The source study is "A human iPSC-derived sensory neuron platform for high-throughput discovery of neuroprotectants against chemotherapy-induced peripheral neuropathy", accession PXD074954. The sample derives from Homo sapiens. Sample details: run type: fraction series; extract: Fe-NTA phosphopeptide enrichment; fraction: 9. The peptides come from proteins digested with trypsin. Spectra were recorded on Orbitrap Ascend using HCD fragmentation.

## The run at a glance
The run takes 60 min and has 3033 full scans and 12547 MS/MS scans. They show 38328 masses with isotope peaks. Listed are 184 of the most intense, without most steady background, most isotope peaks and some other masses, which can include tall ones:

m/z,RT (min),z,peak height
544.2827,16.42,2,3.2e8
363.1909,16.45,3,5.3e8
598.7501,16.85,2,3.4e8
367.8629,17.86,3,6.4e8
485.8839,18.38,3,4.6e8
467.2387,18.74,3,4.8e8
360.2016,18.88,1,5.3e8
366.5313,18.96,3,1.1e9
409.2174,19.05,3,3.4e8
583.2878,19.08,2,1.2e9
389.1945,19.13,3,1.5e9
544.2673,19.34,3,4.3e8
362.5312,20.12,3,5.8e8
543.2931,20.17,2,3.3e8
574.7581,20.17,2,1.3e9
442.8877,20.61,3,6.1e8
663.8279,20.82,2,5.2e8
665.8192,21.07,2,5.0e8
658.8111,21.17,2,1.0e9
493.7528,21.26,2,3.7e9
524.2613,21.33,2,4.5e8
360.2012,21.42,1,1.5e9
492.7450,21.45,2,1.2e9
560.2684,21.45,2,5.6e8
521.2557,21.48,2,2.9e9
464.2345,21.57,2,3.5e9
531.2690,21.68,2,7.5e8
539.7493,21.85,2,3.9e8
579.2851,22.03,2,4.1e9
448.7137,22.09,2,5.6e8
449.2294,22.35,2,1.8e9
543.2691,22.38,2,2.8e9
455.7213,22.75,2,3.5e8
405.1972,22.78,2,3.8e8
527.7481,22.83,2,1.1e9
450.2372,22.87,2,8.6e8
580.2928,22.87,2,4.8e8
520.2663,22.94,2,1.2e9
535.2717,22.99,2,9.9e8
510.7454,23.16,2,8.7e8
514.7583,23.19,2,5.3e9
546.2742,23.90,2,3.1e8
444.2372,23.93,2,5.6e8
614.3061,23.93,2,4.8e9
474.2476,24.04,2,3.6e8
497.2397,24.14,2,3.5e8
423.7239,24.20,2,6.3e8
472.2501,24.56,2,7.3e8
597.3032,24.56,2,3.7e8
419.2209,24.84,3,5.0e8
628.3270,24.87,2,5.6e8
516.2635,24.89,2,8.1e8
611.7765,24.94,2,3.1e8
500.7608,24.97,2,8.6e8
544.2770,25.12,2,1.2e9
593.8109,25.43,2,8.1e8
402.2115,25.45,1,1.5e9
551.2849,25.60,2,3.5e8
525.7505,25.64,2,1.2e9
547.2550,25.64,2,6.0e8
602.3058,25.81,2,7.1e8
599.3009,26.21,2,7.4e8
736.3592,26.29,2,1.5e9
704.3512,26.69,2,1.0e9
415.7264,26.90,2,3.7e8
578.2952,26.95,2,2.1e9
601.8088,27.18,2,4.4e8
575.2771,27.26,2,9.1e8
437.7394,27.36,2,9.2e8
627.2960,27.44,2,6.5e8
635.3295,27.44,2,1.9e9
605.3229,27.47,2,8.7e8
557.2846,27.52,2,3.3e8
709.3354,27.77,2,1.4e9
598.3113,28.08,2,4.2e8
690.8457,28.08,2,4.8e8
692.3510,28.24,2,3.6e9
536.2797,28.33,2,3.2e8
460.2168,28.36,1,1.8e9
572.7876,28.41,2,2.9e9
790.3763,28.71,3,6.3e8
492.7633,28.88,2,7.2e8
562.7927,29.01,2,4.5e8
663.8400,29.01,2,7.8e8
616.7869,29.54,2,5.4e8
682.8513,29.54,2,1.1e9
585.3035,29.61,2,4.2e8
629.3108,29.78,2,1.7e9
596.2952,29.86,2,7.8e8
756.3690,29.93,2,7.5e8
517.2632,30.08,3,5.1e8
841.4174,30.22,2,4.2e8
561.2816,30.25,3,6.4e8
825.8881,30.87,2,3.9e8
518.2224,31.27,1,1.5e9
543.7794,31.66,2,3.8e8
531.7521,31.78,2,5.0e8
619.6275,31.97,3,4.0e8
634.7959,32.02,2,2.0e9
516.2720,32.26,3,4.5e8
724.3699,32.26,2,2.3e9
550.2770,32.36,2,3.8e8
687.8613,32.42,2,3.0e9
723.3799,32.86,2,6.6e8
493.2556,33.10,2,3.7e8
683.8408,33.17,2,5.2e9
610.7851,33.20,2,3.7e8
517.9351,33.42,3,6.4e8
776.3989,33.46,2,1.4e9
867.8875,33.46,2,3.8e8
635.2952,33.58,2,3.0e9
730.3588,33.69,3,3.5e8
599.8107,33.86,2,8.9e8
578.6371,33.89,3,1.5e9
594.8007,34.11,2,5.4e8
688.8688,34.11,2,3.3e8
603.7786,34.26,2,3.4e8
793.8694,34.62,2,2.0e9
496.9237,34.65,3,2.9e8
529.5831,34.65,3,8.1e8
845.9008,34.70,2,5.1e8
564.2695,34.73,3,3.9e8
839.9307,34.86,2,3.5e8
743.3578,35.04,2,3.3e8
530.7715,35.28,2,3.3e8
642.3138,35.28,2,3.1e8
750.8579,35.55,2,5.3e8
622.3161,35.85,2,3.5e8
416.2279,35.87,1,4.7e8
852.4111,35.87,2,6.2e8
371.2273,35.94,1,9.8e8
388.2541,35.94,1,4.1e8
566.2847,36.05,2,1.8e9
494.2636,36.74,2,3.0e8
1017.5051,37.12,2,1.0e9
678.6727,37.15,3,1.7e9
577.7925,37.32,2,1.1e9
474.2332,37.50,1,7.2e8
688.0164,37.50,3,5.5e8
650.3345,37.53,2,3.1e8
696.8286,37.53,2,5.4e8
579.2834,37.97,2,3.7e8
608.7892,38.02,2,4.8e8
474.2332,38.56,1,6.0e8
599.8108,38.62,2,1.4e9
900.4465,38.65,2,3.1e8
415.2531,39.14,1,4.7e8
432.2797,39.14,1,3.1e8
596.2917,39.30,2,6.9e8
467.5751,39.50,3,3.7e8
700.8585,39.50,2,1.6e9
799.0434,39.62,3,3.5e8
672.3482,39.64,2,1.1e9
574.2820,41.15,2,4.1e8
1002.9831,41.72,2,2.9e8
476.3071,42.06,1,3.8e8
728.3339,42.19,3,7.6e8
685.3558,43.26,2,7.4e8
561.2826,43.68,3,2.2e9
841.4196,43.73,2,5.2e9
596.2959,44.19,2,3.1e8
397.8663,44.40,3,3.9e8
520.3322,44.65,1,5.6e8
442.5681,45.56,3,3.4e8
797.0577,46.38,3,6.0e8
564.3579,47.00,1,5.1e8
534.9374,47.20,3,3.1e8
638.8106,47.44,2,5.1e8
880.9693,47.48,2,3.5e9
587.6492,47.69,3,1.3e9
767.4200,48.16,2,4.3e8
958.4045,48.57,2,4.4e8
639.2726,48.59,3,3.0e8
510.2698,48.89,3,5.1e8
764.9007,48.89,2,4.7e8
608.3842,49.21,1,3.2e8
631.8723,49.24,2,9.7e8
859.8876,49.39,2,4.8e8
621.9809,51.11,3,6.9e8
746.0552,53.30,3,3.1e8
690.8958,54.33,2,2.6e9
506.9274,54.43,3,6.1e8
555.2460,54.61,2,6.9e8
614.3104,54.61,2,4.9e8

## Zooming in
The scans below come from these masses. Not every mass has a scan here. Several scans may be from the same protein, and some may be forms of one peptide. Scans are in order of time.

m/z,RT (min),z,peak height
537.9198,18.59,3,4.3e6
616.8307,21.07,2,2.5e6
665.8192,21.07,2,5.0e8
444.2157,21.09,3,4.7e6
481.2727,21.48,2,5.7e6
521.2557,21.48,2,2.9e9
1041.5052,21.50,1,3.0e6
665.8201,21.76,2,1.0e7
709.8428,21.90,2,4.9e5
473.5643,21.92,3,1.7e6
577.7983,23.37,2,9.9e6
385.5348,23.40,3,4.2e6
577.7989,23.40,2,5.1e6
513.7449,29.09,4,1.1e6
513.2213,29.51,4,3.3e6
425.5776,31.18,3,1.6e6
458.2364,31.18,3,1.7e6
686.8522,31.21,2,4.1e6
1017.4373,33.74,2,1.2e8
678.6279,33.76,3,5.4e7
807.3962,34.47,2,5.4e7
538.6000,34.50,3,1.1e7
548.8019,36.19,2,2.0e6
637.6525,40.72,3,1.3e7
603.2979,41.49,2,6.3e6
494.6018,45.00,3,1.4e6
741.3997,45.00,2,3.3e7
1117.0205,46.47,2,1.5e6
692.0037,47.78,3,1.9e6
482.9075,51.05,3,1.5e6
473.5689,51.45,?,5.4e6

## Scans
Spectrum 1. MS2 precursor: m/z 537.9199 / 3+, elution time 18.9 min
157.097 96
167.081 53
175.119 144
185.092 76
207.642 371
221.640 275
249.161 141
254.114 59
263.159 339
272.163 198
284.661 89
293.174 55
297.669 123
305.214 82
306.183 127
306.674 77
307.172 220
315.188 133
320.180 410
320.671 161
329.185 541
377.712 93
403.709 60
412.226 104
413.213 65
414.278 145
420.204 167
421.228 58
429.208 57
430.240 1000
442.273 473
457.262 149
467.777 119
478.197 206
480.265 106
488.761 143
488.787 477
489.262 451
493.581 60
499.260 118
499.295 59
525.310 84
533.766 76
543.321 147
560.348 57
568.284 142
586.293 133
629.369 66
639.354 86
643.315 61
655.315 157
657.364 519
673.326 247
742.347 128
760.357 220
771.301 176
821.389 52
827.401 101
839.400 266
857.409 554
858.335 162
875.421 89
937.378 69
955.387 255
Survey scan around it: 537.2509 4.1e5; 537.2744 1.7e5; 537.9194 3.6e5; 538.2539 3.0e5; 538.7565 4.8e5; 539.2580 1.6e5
Fragment annotation: 157.097 int. PS-CO, 167.081 int. PS-H2O, 175.119 y1, 185.092 int. PS, 221.640 b1++, 263.159 b2-H2O++, 272.163 b2++, 305.214 intact tag, 320.180 b3-H2O++, 320.671 b3-NH3++, 329.185 b3++, 377.712 b4++, 412.226 y4-H2O, 413.213 y4-NH3, 414.278 a1, 421.228 b5++, 429.208 y9-H3PO4++, 430.240 y4, 442.273 b1, 478.197 y9++, 499.260 y5-H3PO4, 525.310 b2-H2O, 543.321 b2, 586.293 y6-H3PO4, 629.369 a3, 639.354 b3-H2O, 657.364 b3, 673.326 y7-H3PO4, 760.357 y8-H3PO4, 771.301 y7, 857.409 y9-H3PO4, 858.335 y8, 937.378 y9-H2O, 955.387 y9
Potential peptides:
#1 (tmtpro)-HTNPSSSS(ph)PGTR	secure
Source protein: Transforming growth factor-beta receptor-associated protein 1 (TGFBRAP1, Q8WUH2)

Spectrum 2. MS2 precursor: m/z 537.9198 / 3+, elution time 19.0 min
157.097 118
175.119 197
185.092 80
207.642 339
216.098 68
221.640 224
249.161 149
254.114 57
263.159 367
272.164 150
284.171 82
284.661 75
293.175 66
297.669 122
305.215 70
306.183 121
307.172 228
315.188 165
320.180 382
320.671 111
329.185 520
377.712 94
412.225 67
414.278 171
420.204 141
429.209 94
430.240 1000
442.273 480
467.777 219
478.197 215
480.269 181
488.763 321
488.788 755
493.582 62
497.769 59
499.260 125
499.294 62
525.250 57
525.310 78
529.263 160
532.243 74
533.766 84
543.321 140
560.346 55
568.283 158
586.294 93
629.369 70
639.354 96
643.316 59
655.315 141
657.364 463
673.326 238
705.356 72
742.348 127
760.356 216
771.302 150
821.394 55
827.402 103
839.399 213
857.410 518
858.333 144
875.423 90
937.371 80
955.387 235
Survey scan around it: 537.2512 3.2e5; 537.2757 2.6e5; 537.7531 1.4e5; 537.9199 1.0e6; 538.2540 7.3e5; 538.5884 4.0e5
Same precursor as scan 1 and at about the same time. The peaks in common include scan 1's b3++, b4++, y1, y4, y7, y8, y9 and y9++.
Fragment annotation: 157.097 int. PS-CO, 175.119 y1, 185.092 int. PS, 216.098 int. TN, 221.640 b1++, 263.159 b2-H2O++, 272.164 b2++, 305.215 intact tag, 320.180 b3-H2O++, 320.671 b3-NH3++, 329.185 b3++, 377.712 b4++, 412.225 y4-H2O, 414.278 a1, 429.209 y9-H3PO4++, 430.240 y4, 442.273 b1, 478.197 y9++, 499.260 y5-H3PO4, 525.310 b2-H2O, 532.243 parent-NH3+++, 543.321 b2, 586.294 y6-H3PO4, 629.369 a3, 639.354 b3-H2O, 657.364 b3, 673.326 y7-H3PO4, 760.356 y8-H3PO4, 771.302 y7, 857.410 y9-H3PO4, 858.333 y8, 937.371 y9-H2O, 955.387 y9
Potential peptides:
#1 (tmtpro)-HTNPSSSS(ph)PGTR	secure
Source protein: Transforming growth factor-beta receptor-associated protein 1 (TGFBRAP1, Q8WUH2)

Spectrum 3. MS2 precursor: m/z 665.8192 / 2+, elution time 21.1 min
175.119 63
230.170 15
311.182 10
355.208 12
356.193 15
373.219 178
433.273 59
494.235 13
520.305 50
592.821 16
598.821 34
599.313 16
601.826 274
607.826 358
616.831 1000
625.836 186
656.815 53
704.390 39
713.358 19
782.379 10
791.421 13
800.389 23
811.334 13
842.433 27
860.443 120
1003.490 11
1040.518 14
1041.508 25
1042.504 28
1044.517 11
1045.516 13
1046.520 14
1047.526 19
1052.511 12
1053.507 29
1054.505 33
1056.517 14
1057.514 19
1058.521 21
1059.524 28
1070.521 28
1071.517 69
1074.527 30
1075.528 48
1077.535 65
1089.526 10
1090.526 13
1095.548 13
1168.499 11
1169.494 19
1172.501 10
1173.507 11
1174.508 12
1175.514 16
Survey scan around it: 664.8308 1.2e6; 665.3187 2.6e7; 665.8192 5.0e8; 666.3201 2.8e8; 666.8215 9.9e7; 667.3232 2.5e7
Fragment annotation: 175.119 y1, 355.208 y3-H2O, 356.193 y3-NH3, 373.219 y3, 433.273 b1, 520.305 b2, 616.831 parent-H3PO4++, 656.815 parent-H2O++, 704.390 b4, 713.358 y7-H3PO4, 791.421 b5, 800.389 y8-H3PO4, 811.334 y7, 860.443 b6-H3PO4
Potential peptides:
#1 (tmtpro)-QSPSSS(ph)PTR	secure
Source protein: Choline-phosphate cytidylyltransferase A (PCYT1A, P49585)

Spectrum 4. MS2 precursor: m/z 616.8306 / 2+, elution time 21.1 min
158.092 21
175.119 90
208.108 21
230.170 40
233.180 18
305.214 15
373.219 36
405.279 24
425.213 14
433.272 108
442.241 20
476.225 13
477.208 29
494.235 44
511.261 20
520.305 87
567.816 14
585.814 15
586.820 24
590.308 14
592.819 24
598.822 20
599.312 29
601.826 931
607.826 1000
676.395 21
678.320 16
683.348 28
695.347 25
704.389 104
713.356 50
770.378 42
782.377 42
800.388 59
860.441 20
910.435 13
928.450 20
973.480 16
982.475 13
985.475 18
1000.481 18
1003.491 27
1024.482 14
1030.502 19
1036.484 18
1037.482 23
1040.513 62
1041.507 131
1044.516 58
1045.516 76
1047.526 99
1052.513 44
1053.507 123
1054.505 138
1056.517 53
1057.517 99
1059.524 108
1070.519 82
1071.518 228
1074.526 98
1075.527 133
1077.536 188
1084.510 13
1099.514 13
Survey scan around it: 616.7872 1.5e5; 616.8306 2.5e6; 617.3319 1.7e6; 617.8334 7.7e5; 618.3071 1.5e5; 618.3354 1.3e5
Compared with scan 3, the neutral mass is about 97.98 Da lighter. The peaks in common include that scan's b1, b2, b4, y1 and y3. Shifted by that mass: scan 3's y7 to 713.356.
Fragment annotation: 158.092 y1-NH3, 175.119 y1, 305.214 intact tag, 373.219 y3, 405.279 a1, 425.213 y4-NH3, 433.272 b1, 442.241 y4, 511.261 y5-H2O, 520.305 b2, 607.826 parent-H2O++, 676.395 a4, 695.347 y7-H2O, 704.389 b4, 713.356 y7, 782.377 y8-H2O, 800.388 y8, 860.441 b6, 1041.507 b8-NH3
Potential peptides:
#1 (tmtpro)-QSPSSS(-h2o)PTR	probable
Source protein: Choline-phosphate cytidylyltransferase A (PCYT1A, P49585)

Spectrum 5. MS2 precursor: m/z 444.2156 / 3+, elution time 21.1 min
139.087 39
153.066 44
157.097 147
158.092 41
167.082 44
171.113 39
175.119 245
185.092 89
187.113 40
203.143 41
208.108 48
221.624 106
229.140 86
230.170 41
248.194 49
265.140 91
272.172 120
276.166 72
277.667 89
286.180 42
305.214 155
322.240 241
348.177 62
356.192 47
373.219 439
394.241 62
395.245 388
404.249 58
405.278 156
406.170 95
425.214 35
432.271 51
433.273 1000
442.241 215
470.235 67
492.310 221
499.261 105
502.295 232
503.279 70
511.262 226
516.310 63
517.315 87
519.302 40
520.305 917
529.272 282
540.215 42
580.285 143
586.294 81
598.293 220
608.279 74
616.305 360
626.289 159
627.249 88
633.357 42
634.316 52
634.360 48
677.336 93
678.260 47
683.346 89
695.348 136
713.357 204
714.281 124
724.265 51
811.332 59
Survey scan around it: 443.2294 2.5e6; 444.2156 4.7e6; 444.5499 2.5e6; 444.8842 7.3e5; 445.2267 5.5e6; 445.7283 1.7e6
Same neutral mass as scan 3, at another charge and at about the same time. Recurring here: scan 3's b1, b2, y1, y3 and y7.
Fragment annotation: 157.097 int. SP-CO, 158.092 y1-NH3, 167.082 int. SP-H2O, 175.119 y1, 185.092 int. SP, 187.113 y3++, 221.624 y4-H3PO4++, 265.140 y5-H3PO4++, 276.166 y2, 305.214 intact tag, 356.192 y3-NH3, 373.219 y3, 405.278 a1, 406.170 y7++, 433.273 b1, 442.241 y4-H3PO4, 492.310 a2, 502.295 b2-H2O, 503.279 b2-NH3, 520.305 b2, 529.272 y5-H3PO4, 540.215 y4, 616.305 y6-H3PO4, 627.249 y5, 713.357 y7-H3PO4, 714.281 y6, 811.332 y7
Potential peptides:
#1 (tmtpro)-QSPSSS(ph)PTR	secure
Source protein: Choline-phosphate cytidylyltransferase A (PCYT1A, P49585)

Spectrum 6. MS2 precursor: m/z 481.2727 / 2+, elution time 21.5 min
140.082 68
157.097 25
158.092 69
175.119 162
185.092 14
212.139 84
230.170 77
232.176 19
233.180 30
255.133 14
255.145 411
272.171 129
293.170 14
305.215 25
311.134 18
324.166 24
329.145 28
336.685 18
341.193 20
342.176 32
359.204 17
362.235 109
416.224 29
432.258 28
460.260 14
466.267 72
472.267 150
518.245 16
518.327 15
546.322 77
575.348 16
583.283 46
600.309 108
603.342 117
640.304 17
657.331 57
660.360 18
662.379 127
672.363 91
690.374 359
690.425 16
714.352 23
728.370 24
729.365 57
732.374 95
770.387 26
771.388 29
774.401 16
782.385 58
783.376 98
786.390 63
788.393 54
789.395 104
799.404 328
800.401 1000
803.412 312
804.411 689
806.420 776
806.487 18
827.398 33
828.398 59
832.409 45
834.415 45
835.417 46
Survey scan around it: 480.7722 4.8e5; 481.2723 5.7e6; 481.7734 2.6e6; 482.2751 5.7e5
Fragment annotation: 158.092 y1-NH3, 175.119 y1, 255.145 y2-NH3, 272.171 y2, 305.215 intact tag, 329.145 int. PSGS, 341.193 y3-H2O, 342.176 y3-NH3, 359.204 y3, 362.235 b1, 416.224 y4, 472.267 parent-H2O++, 518.327 a3, 546.322 b3, 575.348 a4, 583.283 y6-NH3, 600.309 y6, 603.342 b4, 662.379 a5, 672.363 b5-H2O, 690.374 b5
Potential peptides:
#1 (tmtpro)-GPSGSPR	secure
Source protein: Cytoplasmic dynein 1 light intermediate chain 2 (DYNC1LI2, O43237)

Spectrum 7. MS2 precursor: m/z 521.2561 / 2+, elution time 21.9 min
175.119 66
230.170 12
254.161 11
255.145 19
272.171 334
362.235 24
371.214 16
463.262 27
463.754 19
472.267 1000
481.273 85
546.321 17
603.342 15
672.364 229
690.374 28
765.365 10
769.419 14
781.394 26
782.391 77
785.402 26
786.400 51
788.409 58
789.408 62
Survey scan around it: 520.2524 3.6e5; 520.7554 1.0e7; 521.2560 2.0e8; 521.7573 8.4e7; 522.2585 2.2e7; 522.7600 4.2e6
Relative to scan 6, this peptide measures about 79.97 Da heavier. The peaks in common include scan 6's b1, b3, b4, y1 and y2.
Fragment annotation: 175.119 y1, 254.161 y2-H2O, 255.145 y2-NH3, 272.171 y2, 362.235 b1, 472.267 parent-H3PO4++, 546.321 b3, 603.342 b4, 672.364 b5-H3PO4, 769.419 b6-H3PO4
Potential peptides:
#1 (tmtpro)-GPSGS(ph)PR	secure
Source protein: Cytoplasmic dynein 1 light intermediate chain 2 (DYNC1LI2, O43237)

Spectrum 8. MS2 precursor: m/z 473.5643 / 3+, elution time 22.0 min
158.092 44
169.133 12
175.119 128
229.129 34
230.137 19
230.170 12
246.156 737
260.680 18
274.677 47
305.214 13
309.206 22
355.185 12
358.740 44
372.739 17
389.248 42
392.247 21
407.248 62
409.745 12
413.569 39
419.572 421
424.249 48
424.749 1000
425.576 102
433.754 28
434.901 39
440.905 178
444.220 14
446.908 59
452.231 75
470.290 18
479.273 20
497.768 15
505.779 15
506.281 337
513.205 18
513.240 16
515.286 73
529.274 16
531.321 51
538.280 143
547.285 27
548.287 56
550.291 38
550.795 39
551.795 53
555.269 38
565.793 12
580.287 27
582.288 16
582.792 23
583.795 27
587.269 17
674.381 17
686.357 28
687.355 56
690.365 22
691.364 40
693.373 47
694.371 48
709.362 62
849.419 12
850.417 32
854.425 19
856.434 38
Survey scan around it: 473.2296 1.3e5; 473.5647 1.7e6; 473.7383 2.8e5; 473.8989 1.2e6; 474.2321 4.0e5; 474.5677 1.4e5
Fragment annotation: 158.092 y1-NH3, 175.119 y1, 229.129 y2-NH3, 246.156 y2, 274.677 b2++, 305.214 intact tag, 372.739 b4++, 392.247 b1, 407.248 b5-H3PO4++, 440.905 parent-H3PO4+++, 444.220 y4-CH4SO, 452.231 parent-CH4SO+++, 531.321 b2-NH3, 538.280 b7-H3PO4++, 587.269 b7++
Potential peptides:
#1 (tmtpro)-SRPVS(ph)M(ox)DAR	secure
Source protein: Serine/threonine-protein kinase 10 (STK10, O94804)

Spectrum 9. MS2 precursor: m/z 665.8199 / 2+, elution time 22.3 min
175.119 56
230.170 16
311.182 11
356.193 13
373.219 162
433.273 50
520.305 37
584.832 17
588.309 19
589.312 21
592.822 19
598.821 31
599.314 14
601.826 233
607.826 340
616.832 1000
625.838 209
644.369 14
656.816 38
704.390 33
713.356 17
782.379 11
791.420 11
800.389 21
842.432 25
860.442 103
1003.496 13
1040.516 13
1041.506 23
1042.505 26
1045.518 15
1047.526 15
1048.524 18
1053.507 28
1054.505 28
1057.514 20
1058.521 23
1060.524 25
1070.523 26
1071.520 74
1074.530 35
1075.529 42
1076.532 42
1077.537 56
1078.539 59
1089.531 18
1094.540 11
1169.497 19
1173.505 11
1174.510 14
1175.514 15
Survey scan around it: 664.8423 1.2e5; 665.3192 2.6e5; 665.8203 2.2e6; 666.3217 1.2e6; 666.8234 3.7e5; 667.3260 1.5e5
Same neutral mass as scan 5, in a different charge state. Shared peaks include that scan's b1, b2, y1 and y3.
Fragment annotation: 175.119 y1, 356.193 y3-NH3, 373.219 y3, 433.273 b1, 520.305 b2, 616.832 parent-H3PO4++, 656.816 parent-H2O++, 704.390 b4, 713.356 y7-H3PO4, 791.420 b5, 800.389 y8-H3PO4, 860.442 b6-H3PO4
Potential peptides:
#1 (tmtpro)-QSPSSS(ph)PTR	secure
Source protein: Choline-phosphate cytidylyltransferase A (PCYT1A, P49585)

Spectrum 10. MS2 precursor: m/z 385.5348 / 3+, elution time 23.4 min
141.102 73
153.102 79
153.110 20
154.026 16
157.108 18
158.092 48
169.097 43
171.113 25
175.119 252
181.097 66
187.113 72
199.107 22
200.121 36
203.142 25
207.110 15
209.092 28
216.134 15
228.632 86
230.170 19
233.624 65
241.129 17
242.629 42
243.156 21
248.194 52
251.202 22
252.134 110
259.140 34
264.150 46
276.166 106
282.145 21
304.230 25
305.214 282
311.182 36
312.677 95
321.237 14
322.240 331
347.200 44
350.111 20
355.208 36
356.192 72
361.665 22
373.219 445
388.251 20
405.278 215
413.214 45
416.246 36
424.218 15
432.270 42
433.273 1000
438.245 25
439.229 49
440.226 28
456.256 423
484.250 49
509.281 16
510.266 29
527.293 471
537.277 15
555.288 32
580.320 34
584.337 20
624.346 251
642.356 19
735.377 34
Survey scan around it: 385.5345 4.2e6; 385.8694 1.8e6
Fragment annotation: 141.102 int. PA-CO, 157.108 y1-H2O, 158.092 y1-NH3, 169.097 int. PA, 171.113 int. PT-CO, 175.119 y1, 181.097 int. PT-H2O, 187.113 y3++, 199.107 int. PT, 228.632 y4-H3PO4++, 259.140 y2-NH3, 264.150 y5-H3PO4++, 276.166 y2, 305.214 intact tag, 312.677 y6-H3PO4++, 350.111 int. PAT(ph), 355.208 y3-H2O, 356.192 y3-NH3, 361.665 y6++, 373.219 y3, 405.278 a1, 433.273 b1, 456.256 y4-H3PO4, 527.293 y5-H3PO4, 584.337 b3-NH3, 624.346 y6-H3PO4
Potential peptides:
#1 (tmtpro)-QPAT(ph)PTR	secure
Source protein: Cytoplasmic dynein 1 light intermediate chain 2 (DYNC1LI2, O43237) (or a close relative)

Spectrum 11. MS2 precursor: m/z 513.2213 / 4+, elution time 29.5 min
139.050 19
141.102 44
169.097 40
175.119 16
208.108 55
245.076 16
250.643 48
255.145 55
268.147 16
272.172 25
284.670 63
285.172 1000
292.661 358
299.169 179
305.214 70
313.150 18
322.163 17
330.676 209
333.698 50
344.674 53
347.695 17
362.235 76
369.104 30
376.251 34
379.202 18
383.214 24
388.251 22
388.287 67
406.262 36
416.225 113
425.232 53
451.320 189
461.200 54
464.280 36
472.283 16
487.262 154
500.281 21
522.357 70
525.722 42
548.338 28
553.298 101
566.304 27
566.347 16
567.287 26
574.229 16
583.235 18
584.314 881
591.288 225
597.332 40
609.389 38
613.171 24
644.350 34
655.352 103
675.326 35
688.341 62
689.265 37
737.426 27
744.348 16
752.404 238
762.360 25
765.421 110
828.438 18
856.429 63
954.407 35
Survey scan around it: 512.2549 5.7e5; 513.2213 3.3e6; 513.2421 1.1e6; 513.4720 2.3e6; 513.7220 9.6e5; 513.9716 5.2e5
Fragment annotation: 305.214 intact tag, 406.262 b1, 451.320 y1, 522.357 y2, 553.298 b2, 609.389 y3
Potential peptides:
#1 (tmtpro)-TM(ox)S(ph)SDDEDC(cam)SAK(tmtpro)	uncertain
#2 (tmtpro)-TM(ox)SS(ph)DDEDC(cam)SAK(tmtpro)	uncertain
These differ only in where the modification sits.
Source protein: Integrator complex subunit 10 (INTS10, Q9NVR2)

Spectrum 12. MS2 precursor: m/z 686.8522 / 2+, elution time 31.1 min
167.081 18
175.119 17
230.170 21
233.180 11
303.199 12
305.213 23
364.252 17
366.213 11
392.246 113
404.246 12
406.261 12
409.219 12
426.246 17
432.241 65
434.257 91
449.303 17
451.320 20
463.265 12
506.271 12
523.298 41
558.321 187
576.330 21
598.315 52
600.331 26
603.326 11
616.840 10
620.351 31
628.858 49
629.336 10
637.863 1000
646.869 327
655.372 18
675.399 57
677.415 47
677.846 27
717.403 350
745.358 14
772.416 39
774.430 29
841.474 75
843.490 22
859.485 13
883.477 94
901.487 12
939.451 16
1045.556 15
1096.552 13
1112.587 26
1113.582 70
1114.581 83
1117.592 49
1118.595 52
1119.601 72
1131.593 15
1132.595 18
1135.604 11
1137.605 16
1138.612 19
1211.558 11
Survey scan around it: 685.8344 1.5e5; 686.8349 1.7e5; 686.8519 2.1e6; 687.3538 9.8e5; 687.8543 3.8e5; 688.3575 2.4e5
Fragment annotation: 175.119 y1, 305.213 intact tag, 364.252 a1, 392.246 b1, 409.219 y4-NH3, 426.246 y4, 506.271 y5-NH3, 523.298 y5, 558.321 b3-H3PO4, 603.326 y6-NH3, 620.351 y6, 637.863 parent-H3PO4++, 655.372 b4-H3PO4, 677.846 parent-H2O++, 717.403 y7, 883.477 y9-H3PO4
Potential peptides:
#1 (tmtpro)-SPS(ph)PPPPPGR	probable
Source protein: Nck-associated protein 5 (NCKAP5, O14513)

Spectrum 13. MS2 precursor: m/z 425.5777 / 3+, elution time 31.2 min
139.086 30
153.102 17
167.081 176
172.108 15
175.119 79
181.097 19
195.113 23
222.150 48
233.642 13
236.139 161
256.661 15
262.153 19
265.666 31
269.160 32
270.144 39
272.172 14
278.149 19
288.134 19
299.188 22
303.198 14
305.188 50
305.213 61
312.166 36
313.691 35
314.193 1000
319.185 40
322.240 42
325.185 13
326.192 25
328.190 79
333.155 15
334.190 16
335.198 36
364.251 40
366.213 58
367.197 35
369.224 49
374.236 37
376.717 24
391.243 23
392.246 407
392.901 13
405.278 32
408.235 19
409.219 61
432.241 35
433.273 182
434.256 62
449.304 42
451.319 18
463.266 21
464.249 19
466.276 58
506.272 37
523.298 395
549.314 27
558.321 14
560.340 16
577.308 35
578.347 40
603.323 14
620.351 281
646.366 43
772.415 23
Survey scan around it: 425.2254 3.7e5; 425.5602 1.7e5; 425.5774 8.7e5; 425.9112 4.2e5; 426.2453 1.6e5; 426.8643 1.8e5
Compared with scan 12, this peptide measures about 97.98 Da lighter. The peaks in common include that scan's b1, y1, y5 and y6.
Fragment annotation: 175.119 y1, 262.153 y5++, 305.213 intact tag, 312.166 y3-NH3, 364.251 a1, 392.246 b1, 408.235 y4-H2O, 409.219 y4-NH3, 506.272 y5-NH3, 523.298 y5, 558.321 b3, 603.323 y6-NH3, 620.351 y6
Potential peptides:
#1 (tmtpro)-SPS(-h2o)PPPPPGR	favoured
#2 (tmtpro)-S(-h2o)PSPPPPPGR	outside chance
These differ only in where the modification sits.
Source protein: Nck-associated protein 5 (NCKAP5, O14513)

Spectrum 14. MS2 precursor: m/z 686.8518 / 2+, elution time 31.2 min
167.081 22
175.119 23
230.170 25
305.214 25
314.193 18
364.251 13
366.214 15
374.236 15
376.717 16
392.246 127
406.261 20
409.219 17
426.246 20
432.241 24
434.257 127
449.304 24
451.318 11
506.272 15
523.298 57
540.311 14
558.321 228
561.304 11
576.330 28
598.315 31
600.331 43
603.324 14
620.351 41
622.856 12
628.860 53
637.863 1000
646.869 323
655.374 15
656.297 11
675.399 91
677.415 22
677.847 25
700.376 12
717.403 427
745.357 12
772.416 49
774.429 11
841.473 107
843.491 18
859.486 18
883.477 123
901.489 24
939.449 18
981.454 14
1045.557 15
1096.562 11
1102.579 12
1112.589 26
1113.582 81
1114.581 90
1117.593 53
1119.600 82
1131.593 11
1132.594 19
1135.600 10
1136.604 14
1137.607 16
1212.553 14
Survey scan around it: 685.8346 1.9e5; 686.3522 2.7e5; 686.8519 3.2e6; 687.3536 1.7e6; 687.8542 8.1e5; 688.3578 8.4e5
Same precursor as scan 12 and at about the same time. Recurring here: that scan's b1, y1, y4, y5, y6 and y7.
Fragment annotation: 175.119 y1, 305.214 intact tag, 364.251 a1, 392.246 b1, 409.219 y4-NH3, 426.246 y4, 506.272 y5-NH3, 523.298 y5, 558.321 b3-H3PO4, 603.324 y6-NH3, 620.351 y6, 637.863 parent-H3PO4++, 655.374 b4-H3PO4, 656.297 b3, 677.847 parent-H2O++, 700.376 y7-NH3, 717.403 y7, 883.477 y9-H3PO4, 981.454 y9
Potential peptides:
#1 (tmtpro)-SPS(ph)PPPPPGR	secure
Source protein: Nck-associated protein 5 (NCKAP5, O14513)

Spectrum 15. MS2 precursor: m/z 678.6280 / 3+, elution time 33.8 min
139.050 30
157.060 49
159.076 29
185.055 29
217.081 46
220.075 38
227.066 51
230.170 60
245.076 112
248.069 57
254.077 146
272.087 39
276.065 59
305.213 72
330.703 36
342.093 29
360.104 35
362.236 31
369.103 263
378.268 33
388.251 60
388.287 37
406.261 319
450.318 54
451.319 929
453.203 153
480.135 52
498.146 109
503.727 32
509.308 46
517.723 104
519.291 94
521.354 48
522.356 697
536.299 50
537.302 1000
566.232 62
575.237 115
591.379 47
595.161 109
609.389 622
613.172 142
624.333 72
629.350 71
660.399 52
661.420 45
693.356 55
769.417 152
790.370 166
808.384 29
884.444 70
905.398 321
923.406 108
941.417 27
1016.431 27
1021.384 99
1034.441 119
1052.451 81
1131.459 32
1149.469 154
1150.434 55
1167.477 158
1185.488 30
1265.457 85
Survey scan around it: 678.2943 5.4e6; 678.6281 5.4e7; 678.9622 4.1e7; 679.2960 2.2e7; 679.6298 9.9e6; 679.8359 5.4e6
Fragment annotation: 159.076 int. SA, 217.081 int. DE-CO, 220.075 int. C(cam)S-CO, 227.066 int. DE-H2O, 245.076 int. DE, 248.069 int. C(cam)S, 276.065 int. DC(cam), 305.213 intact tag, 342.093 int. DDE-H2O, 360.104 int. DDE, 378.268 a1, 406.261 b1, 451.319 y1, 509.308 a2, 519.291 b2-H2O, 522.356 y2, 537.302 b2, 591.379 y3-H2O, 609.389 y3, 624.333 b3, 693.356 b4-H3PO4, 769.417 y4, 808.384 b5-H3PO4, 884.444 y5, 923.406 b6-H3PO4, 1021.384 b6, 1052.451 b7-H3PO4, 1150.434 b7, 1167.477 b8-H3PO4, 1265.457 b8
Potential peptides:
#1 (tmtpro)-TMSS(ph)DDEDC(cam)SAK(tmtpro)	secure
Source protein: Integrator complex subunit 10 (INTS10, Q9NVR2)

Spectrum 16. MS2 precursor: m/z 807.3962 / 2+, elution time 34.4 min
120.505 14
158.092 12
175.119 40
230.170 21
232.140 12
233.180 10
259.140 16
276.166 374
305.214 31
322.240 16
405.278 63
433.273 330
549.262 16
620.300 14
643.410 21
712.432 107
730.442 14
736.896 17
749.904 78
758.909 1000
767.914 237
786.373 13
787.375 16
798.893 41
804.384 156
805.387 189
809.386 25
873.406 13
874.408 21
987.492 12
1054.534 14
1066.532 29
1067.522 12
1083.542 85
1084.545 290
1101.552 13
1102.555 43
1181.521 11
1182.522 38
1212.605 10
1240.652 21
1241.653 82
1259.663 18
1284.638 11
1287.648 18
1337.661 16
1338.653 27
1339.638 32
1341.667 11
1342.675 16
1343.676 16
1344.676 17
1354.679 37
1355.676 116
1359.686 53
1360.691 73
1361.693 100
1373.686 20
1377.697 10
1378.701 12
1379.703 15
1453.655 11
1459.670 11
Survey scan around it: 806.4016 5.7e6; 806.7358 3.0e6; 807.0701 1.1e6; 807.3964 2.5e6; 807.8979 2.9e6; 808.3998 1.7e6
Fragment annotation: 158.092 y1-NH3, 175.119 y1, 259.140 y2-NH3, 276.166 y2, 305.214 intact tag, 405.278 a1, 433.273 b1, 549.262 y5, 620.300 y6, 643.410 b3, 712.432 b4-H3PO4, 786.373 y8-H2O, 804.384 y8, 873.406 y9-H3PO4, 1083.542 y11-H3PO4, 1181.521 y11, 1240.652 b10-H3PO4
Potential peptides:
#1 (tmtpro)-QPLS(ph)PSATGDTR	probable
Source protein: Protein KRBA1 (KRBA1, A5PL33)

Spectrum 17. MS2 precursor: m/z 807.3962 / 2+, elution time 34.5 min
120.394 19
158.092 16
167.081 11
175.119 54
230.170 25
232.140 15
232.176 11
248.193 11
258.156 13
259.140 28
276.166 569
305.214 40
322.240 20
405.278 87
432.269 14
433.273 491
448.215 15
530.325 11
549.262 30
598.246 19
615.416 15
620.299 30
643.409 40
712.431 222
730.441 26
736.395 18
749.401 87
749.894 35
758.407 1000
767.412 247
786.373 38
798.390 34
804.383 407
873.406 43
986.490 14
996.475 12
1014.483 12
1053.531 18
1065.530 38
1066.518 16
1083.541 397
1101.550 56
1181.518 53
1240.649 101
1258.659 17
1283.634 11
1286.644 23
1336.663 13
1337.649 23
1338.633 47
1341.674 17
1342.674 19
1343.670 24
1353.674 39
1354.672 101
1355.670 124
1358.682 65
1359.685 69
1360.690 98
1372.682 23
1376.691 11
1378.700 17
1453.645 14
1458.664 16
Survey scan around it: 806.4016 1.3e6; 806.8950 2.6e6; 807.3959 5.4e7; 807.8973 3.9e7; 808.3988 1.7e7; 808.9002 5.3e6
Same precursor as scan 16 and at about the same time. Recurring here: that scan's b1, b3, y1, y2, y5, y6, y8 and y11.
Fragment annotation: 158.092 y1-NH3, 175.119 y1, 258.156 y2-H2O, 259.140 y2-NH3, 276.166 y2, 305.214 intact tag, 405.278 a1, 433.273 b1, 448.215 y4, 530.325 b2, 549.262 y5, 615.416 a3, 620.299 y6, 643.409 b3, 712.431 b4-H3PO4, 758.407 parent-H3PO4++, 786.373 y8-H2O, 798.390 parent-H2O++, 804.383 y8, 873.406 y9-H3PO4, 986.490 y10-H3PO4, 1065.530 b7, 1083.541 y11-H3PO4, 1181.518 y11, 1240.649 b10-H3PO4, 1338.633 b10
Potential peptides:
#1 (tmtpro)-QPLS(ph)PSATGDTR	secure
Source protein: Protein KRBA1 (KRBA1, A5PL33)

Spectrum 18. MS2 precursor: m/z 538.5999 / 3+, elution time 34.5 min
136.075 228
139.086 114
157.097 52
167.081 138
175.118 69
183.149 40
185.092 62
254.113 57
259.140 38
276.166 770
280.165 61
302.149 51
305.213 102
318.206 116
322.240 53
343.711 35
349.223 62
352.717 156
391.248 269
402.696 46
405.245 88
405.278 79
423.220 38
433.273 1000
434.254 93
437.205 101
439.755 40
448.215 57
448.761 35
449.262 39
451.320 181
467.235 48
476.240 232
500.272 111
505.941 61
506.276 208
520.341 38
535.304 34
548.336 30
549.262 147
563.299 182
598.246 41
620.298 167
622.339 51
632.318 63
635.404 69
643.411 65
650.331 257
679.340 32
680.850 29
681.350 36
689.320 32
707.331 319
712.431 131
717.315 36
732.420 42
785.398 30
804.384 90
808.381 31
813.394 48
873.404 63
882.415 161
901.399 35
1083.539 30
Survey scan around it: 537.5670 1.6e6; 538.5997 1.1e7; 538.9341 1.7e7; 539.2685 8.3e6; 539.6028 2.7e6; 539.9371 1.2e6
Same neutral mass as scan 16, in a different charge state and at about the same time. The peaks in common include scan 16's b1, b3, y1, y2, y5, y6 and y8.
Fragment annotation: 157.097 int. PS-CO, 167.081 int. PS-H2O, 175.118 y1, 185.092 int. PS, 259.140 y2-NH3, 276.166 y2, 305.213 intact tag, 402.696 y8++, 405.278 a1, 433.273 b1, 437.205 y9-H3PO4++, 448.215 y4, 505.941 parent-H3PO4+++, 549.262 y5, 620.298 y6, 643.411 b3, 689.320 y7-H2O, 707.331 y7, 712.431 b4-H3PO4, 804.384 y8, 873.404 y9-H3PO4, 1083.539 y11-H3PO4
Potential peptides:
#1 (tmtpro)-QPLS(ph)PSATGDTR	secure
Source protein: Protein KRBA1 (KRBA1, A5PL33)

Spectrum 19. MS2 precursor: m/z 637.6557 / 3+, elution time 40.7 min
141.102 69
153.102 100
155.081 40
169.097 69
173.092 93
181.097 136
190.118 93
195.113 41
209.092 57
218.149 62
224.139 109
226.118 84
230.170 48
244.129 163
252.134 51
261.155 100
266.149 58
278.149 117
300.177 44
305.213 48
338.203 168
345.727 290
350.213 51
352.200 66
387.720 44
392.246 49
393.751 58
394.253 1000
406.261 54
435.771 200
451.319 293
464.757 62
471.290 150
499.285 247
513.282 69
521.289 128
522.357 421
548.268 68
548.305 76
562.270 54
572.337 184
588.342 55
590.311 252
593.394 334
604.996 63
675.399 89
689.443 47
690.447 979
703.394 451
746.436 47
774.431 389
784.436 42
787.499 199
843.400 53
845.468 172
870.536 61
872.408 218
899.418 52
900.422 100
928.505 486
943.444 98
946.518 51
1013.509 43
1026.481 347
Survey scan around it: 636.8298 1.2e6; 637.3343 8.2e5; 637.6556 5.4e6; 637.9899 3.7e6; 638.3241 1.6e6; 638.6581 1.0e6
Fragment annotation: 141.102 int. PA-CO, 169.097 int. PA, 195.113 int. PP, 266.149 int. PPA, 305.213 intact tag, 345.727 y4++, 394.253 y5++, 406.261 b1, 435.771 y6-H3PO4++, 451.319 y1, 471.290 y7-H3PO4++, 521.289 b2, 522.357 y2, 590.311 b3-H3PO4, 593.394 y3, 604.996 parent-H3PO4+++, 690.447 y4, 703.394 b4-H3PO4, 774.431 b5-H3PO4, 787.499 y5, 845.468 b6-H3PO4, 870.536 y6-H3PO4, 872.408 b5, 943.444 b6, 1026.481 b7-H3PO4
Potential peptides:
#1 (tmtpro)-TDS(ph)LAAT(ph)PPAAK(tmtpro)	secure
Source protein: Insulin receptor substrate 2 (IRS2, Q9Y4H2)

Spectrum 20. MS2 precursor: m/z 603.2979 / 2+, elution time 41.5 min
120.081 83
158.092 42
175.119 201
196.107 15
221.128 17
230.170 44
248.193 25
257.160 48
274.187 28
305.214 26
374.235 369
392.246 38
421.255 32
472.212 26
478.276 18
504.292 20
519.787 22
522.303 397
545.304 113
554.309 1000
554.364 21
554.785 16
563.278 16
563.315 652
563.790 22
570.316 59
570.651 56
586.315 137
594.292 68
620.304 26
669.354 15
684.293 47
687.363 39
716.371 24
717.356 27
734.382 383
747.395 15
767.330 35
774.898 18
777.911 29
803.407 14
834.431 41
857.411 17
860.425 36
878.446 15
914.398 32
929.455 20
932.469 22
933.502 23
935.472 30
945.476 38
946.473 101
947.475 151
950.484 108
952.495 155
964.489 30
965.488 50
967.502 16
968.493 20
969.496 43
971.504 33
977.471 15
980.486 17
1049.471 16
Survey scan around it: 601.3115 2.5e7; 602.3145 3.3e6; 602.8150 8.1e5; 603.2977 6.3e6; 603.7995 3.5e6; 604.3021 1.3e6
Fragment annotation: 120.081 imm. F, 158.092 y1-NH3, 175.119 y1, 257.160 y2-NH3, 274.187 y2, 305.214 intact tag, 421.255 y3, 472.212 b1, 504.292 y4-H2O, 522.303 y4, 554.309 parent-H3PO4++, 586.315 b3-H3PO4, 594.292 parent-H2O++, 620.304 y5-NH3, 684.293 b3, 687.363 b4-H3PO4, 716.371 y6-H2O, 717.356 y6-NH3, 734.382 y6, 767.330 b4-H2O, 834.431 b5-H3PO4, 914.398 b5-H2O, 933.502 b6-H3PO4
Potential peptides:
#1 (tmtpro)-S(ph)PDTFVR	secure
Source protein: Electron transfer flavoprotein subunit alpha, mitochondrial (ETFA, P13804)

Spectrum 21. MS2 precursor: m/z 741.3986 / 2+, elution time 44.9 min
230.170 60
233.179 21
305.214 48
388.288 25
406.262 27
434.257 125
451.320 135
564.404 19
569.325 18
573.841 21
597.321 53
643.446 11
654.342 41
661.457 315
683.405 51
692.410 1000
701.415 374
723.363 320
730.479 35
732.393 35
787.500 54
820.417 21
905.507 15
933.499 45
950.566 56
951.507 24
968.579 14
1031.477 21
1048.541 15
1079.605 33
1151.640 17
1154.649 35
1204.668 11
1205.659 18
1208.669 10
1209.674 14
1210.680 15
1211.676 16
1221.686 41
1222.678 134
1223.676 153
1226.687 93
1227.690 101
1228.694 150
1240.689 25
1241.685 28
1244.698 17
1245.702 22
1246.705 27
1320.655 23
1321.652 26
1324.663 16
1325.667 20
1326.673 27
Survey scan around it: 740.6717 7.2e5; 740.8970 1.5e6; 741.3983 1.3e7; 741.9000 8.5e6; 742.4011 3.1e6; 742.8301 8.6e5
Fragment annotation: 305.214 intact tag, 406.262 a1, 434.257 b1, 451.320 y1, 564.404 y2, 569.325 a2, 597.321 b2, 643.446 y3-H2O, 654.342 b3, 661.457 y3, 692.410 parent-H3PO4++, 723.363 b4-H3PO4, 730.479 y4-H3PO4, 732.393 parent-H2O++, 787.500 y5-H3PO4, 820.417 b5-H3PO4, 933.499 b6-H3PO4, 950.566 y6-H3PO4, 1031.477 b6, 1048.541 y6
Potential peptides:
#1 (tmtpro)-EYGS(ph)PLK(tmtpro)	secure
Source protein: Cyclin-dependent kinase 11A (CDK11A, Q9UQ88) (or a close relative)

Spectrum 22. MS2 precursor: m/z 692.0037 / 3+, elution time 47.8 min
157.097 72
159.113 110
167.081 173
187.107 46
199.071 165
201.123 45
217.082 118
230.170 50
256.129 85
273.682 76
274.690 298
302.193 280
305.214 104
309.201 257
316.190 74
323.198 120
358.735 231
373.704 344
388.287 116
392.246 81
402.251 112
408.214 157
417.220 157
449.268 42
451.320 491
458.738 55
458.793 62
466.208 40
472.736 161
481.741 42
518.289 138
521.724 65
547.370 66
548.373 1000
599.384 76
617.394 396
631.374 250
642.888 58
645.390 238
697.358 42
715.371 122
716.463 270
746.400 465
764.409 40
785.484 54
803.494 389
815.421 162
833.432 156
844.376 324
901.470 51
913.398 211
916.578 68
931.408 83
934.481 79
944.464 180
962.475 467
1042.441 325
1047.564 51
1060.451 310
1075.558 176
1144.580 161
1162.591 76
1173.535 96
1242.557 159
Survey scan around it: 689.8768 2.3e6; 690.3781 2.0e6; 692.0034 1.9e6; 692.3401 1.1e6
Fragment annotation: 159.113 int. SV-CO, 187.107 int. SV, 199.071 int. SE-H2O, 201.123 int. LS, 217.082 int. SE, 274.690 y2++, 305.214 intact tag, 309.201 y3-H3PO4++, 358.735 y4-H3PO4++, 392.246 b1, 402.251 y5-H3PO4++, 449.268 b2, 451.320 y1, 458.793 y6-H3PO4++, 518.289 b3-H3PO4, 548.373 y2, 617.394 y3-H3PO4, 631.374 b4-H3PO4, 697.358 y3-H2O, 715.371 y3, 716.463 y4-H3PO4, 746.400 b5-H3PO4, 803.494 y5-H3PO4, 833.432 b6-H3PO4, 844.376 b5, 901.470 y5, 913.398 b6-H2O, 916.578 y6-H3PO4, 931.408 b6, 962.475 b7-H3PO4, 1042.441 b7-H2O, 1060.451 b7, 1075.558 b8-H3PO4, 1162.591 b9-H3PO4, 1173.535 b8, 1242.557 b9-H2O
Potential peptides:
#1 (tmtpro)-SGS(ph)LDSELSVS(ph)PK(tmtpro)	secure
Source protein: A-kinase anchor protein 13 (AKAP13, Q12802)

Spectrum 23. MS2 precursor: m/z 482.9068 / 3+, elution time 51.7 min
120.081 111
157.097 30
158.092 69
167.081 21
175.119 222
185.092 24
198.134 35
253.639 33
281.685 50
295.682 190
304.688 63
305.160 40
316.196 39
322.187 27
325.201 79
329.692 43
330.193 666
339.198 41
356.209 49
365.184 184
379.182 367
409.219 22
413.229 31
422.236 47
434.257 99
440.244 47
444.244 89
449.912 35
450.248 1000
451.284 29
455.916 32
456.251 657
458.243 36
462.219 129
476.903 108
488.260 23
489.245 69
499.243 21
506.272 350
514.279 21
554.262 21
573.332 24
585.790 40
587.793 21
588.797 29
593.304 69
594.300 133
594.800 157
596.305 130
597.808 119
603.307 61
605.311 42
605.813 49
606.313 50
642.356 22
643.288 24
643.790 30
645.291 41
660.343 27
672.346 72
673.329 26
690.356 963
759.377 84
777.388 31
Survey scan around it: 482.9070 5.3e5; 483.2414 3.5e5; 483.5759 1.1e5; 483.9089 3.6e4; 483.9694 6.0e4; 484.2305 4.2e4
Fragment annotation: 120.081 imm. F, 157.097 int. PS-CO, 158.092 y1-NH3, 167.081 int. PS-H2O, 175.119 y1, 185.092 int. PS, 253.639 y4++, 295.682 b2++, 305.160 y2-NH3, 322.187 y2, 330.193 b3-H3PO4++, 379.182 b3++, 409.219 y3, 422.236 b5-H3PO4++, 434.257 b1, 450.248 parent-H3PO4+++, 458.243 y8-H3PO4++, 462.219 b5-H2O++, 476.903 parent-H2O+++, 488.260 y4-H2O, 489.245 y4-NH3, 506.272 y4, 514.279 b7-H3PO4++, 554.262 b7-H2O++, 573.332 b2-NH3, 593.304 y5, 672.346 y6-H2O, 673.329 y6-NH3, 690.356 y6, 759.377 y7-H3PO4
Potential peptides:
#1 (tmtpro)-ERS(ph)PSPSFR	secure
Source protein: Choline-phosphate cytidylyltransferase A (PCYT1A, P49585)

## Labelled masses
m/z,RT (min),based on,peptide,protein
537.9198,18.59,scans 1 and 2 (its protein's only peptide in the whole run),(tmtpro)-HTNPSSSS(ph)PGTR,TGFBRAP1 (rests on one peptide)
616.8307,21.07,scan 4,(tmtpro)-QSPSSS(-h2o)PTR,PCYT1A
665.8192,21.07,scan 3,(tmtpro)-QSPSSS(ph)PTR,PCYT1A
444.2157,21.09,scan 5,(tmtpro)-QSPSSS(ph)PTR,PCYT1A
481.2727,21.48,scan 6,(tmtpro)-GPSGSPR,DYNC1LI2
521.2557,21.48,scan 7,(tmtpro)-GPSGS(ph)PR,DYNC1LI2
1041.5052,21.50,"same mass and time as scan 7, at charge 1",(tmtpro)-GPSGS(ph)PR,DYNC1LI2
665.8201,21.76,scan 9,(tmtpro)-QSPSSS(ph)PTR,PCYT1A
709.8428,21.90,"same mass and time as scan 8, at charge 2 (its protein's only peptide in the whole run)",(tmtpro)-SRPVS(ph)M(ox)DAR,STK10 (rests on one peptide)
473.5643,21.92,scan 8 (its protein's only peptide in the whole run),(tmtpro)-SRPVS(ph)M(ox)DAR,STK10 (rests on one peptide)
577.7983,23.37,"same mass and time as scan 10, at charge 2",(tmtpro)-QPAT(ph)PTR,DYNC1LI2 (or a close relative)
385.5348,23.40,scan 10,(tmtpro)-QPAT(ph)PTR,DYNC1LI2 (or a close relative)
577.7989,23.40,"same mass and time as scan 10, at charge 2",(tmtpro)-QPAT(ph)PTR,DYNC1LI2 (or a close relative)
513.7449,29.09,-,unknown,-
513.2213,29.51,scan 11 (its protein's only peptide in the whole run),(tmtpro)-TM(ox)S(ph)SDDEDC(cam)SAK(tmtpro) (site uncertain),INTS10 (rests on one peptide)
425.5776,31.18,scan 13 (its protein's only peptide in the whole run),(tmtpro)-SPS(-h2o)PPPPPGR (site uncertain),NCKAP5 (rests on one peptide)
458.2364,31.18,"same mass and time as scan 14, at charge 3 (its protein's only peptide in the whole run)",(tmtpro)-SPS(ph)PPPPPGR,NCKAP5 (rests on one peptide)
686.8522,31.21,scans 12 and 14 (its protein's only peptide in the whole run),(tmtpro)-SPS(ph)PPPPPGR,NCKAP5 (rests on one peptide)
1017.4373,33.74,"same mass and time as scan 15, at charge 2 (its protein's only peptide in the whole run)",(tmtpro)-TMSS(ph)DDEDC(cam)SAK(tmtpro),INTS10 (rests on one peptide)
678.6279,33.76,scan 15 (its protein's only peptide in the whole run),(tmtpro)-TMSS(ph)DDEDC(cam)SAK(tmtpro),INTS10 (rests on one peptide)
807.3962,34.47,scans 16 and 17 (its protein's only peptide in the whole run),(tmtpro)-QPLS(ph)PSATGDTR,KRBA1 (rests on one peptide)
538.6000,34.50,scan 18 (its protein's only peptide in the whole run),(tmtpro)-QPLS(ph)PSATGDTR,KRBA1 (rests on one peptide)
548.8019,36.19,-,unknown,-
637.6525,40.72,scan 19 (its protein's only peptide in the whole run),(tmtpro)-TDS(ph)LAAT(ph)PPAAK(tmtpro),IRS2 (rests on one peptide)
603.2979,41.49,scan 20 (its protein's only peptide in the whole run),(tmtpro)-S(ph)PDTFVR,ETFA (rests on one peptide)
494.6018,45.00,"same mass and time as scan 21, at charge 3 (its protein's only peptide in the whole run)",(tmtpro)-EYGS(ph)PLK(tmtpro),CDK11A (or a close relative) (rests on one peptide)
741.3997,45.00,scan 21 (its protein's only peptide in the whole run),(tmtpro)-EYGS(ph)PLK(tmtpro),CDK11A (or a close relative) (rests on one peptide)
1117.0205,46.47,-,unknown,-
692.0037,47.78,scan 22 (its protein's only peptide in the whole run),(tmtpro)-SGS(ph)LDSELSVS(ph)PK(tmtpro),AKAP13 (rests on one peptide)
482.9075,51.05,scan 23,(tmtpro)-ERS(ph)PSPSFR,PCYT1A
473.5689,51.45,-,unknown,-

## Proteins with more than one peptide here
- Scans 3, 4, 5, 9 and 23: 2 peptides of Choline-phosphate cytidylyltransferase A (PCYT1A, P49585). These scans cover residues 318-335 of its 367 residues.
- Scans 6, 7 and 10: 2 peptides of Cytoplasmic dynein 1 light intermediate chain 2 (DYNC1LI2, O43237). These scans cover residues 373-379 and 387-393 of its 492 residues. 1 of the peptides could also come from a close relative.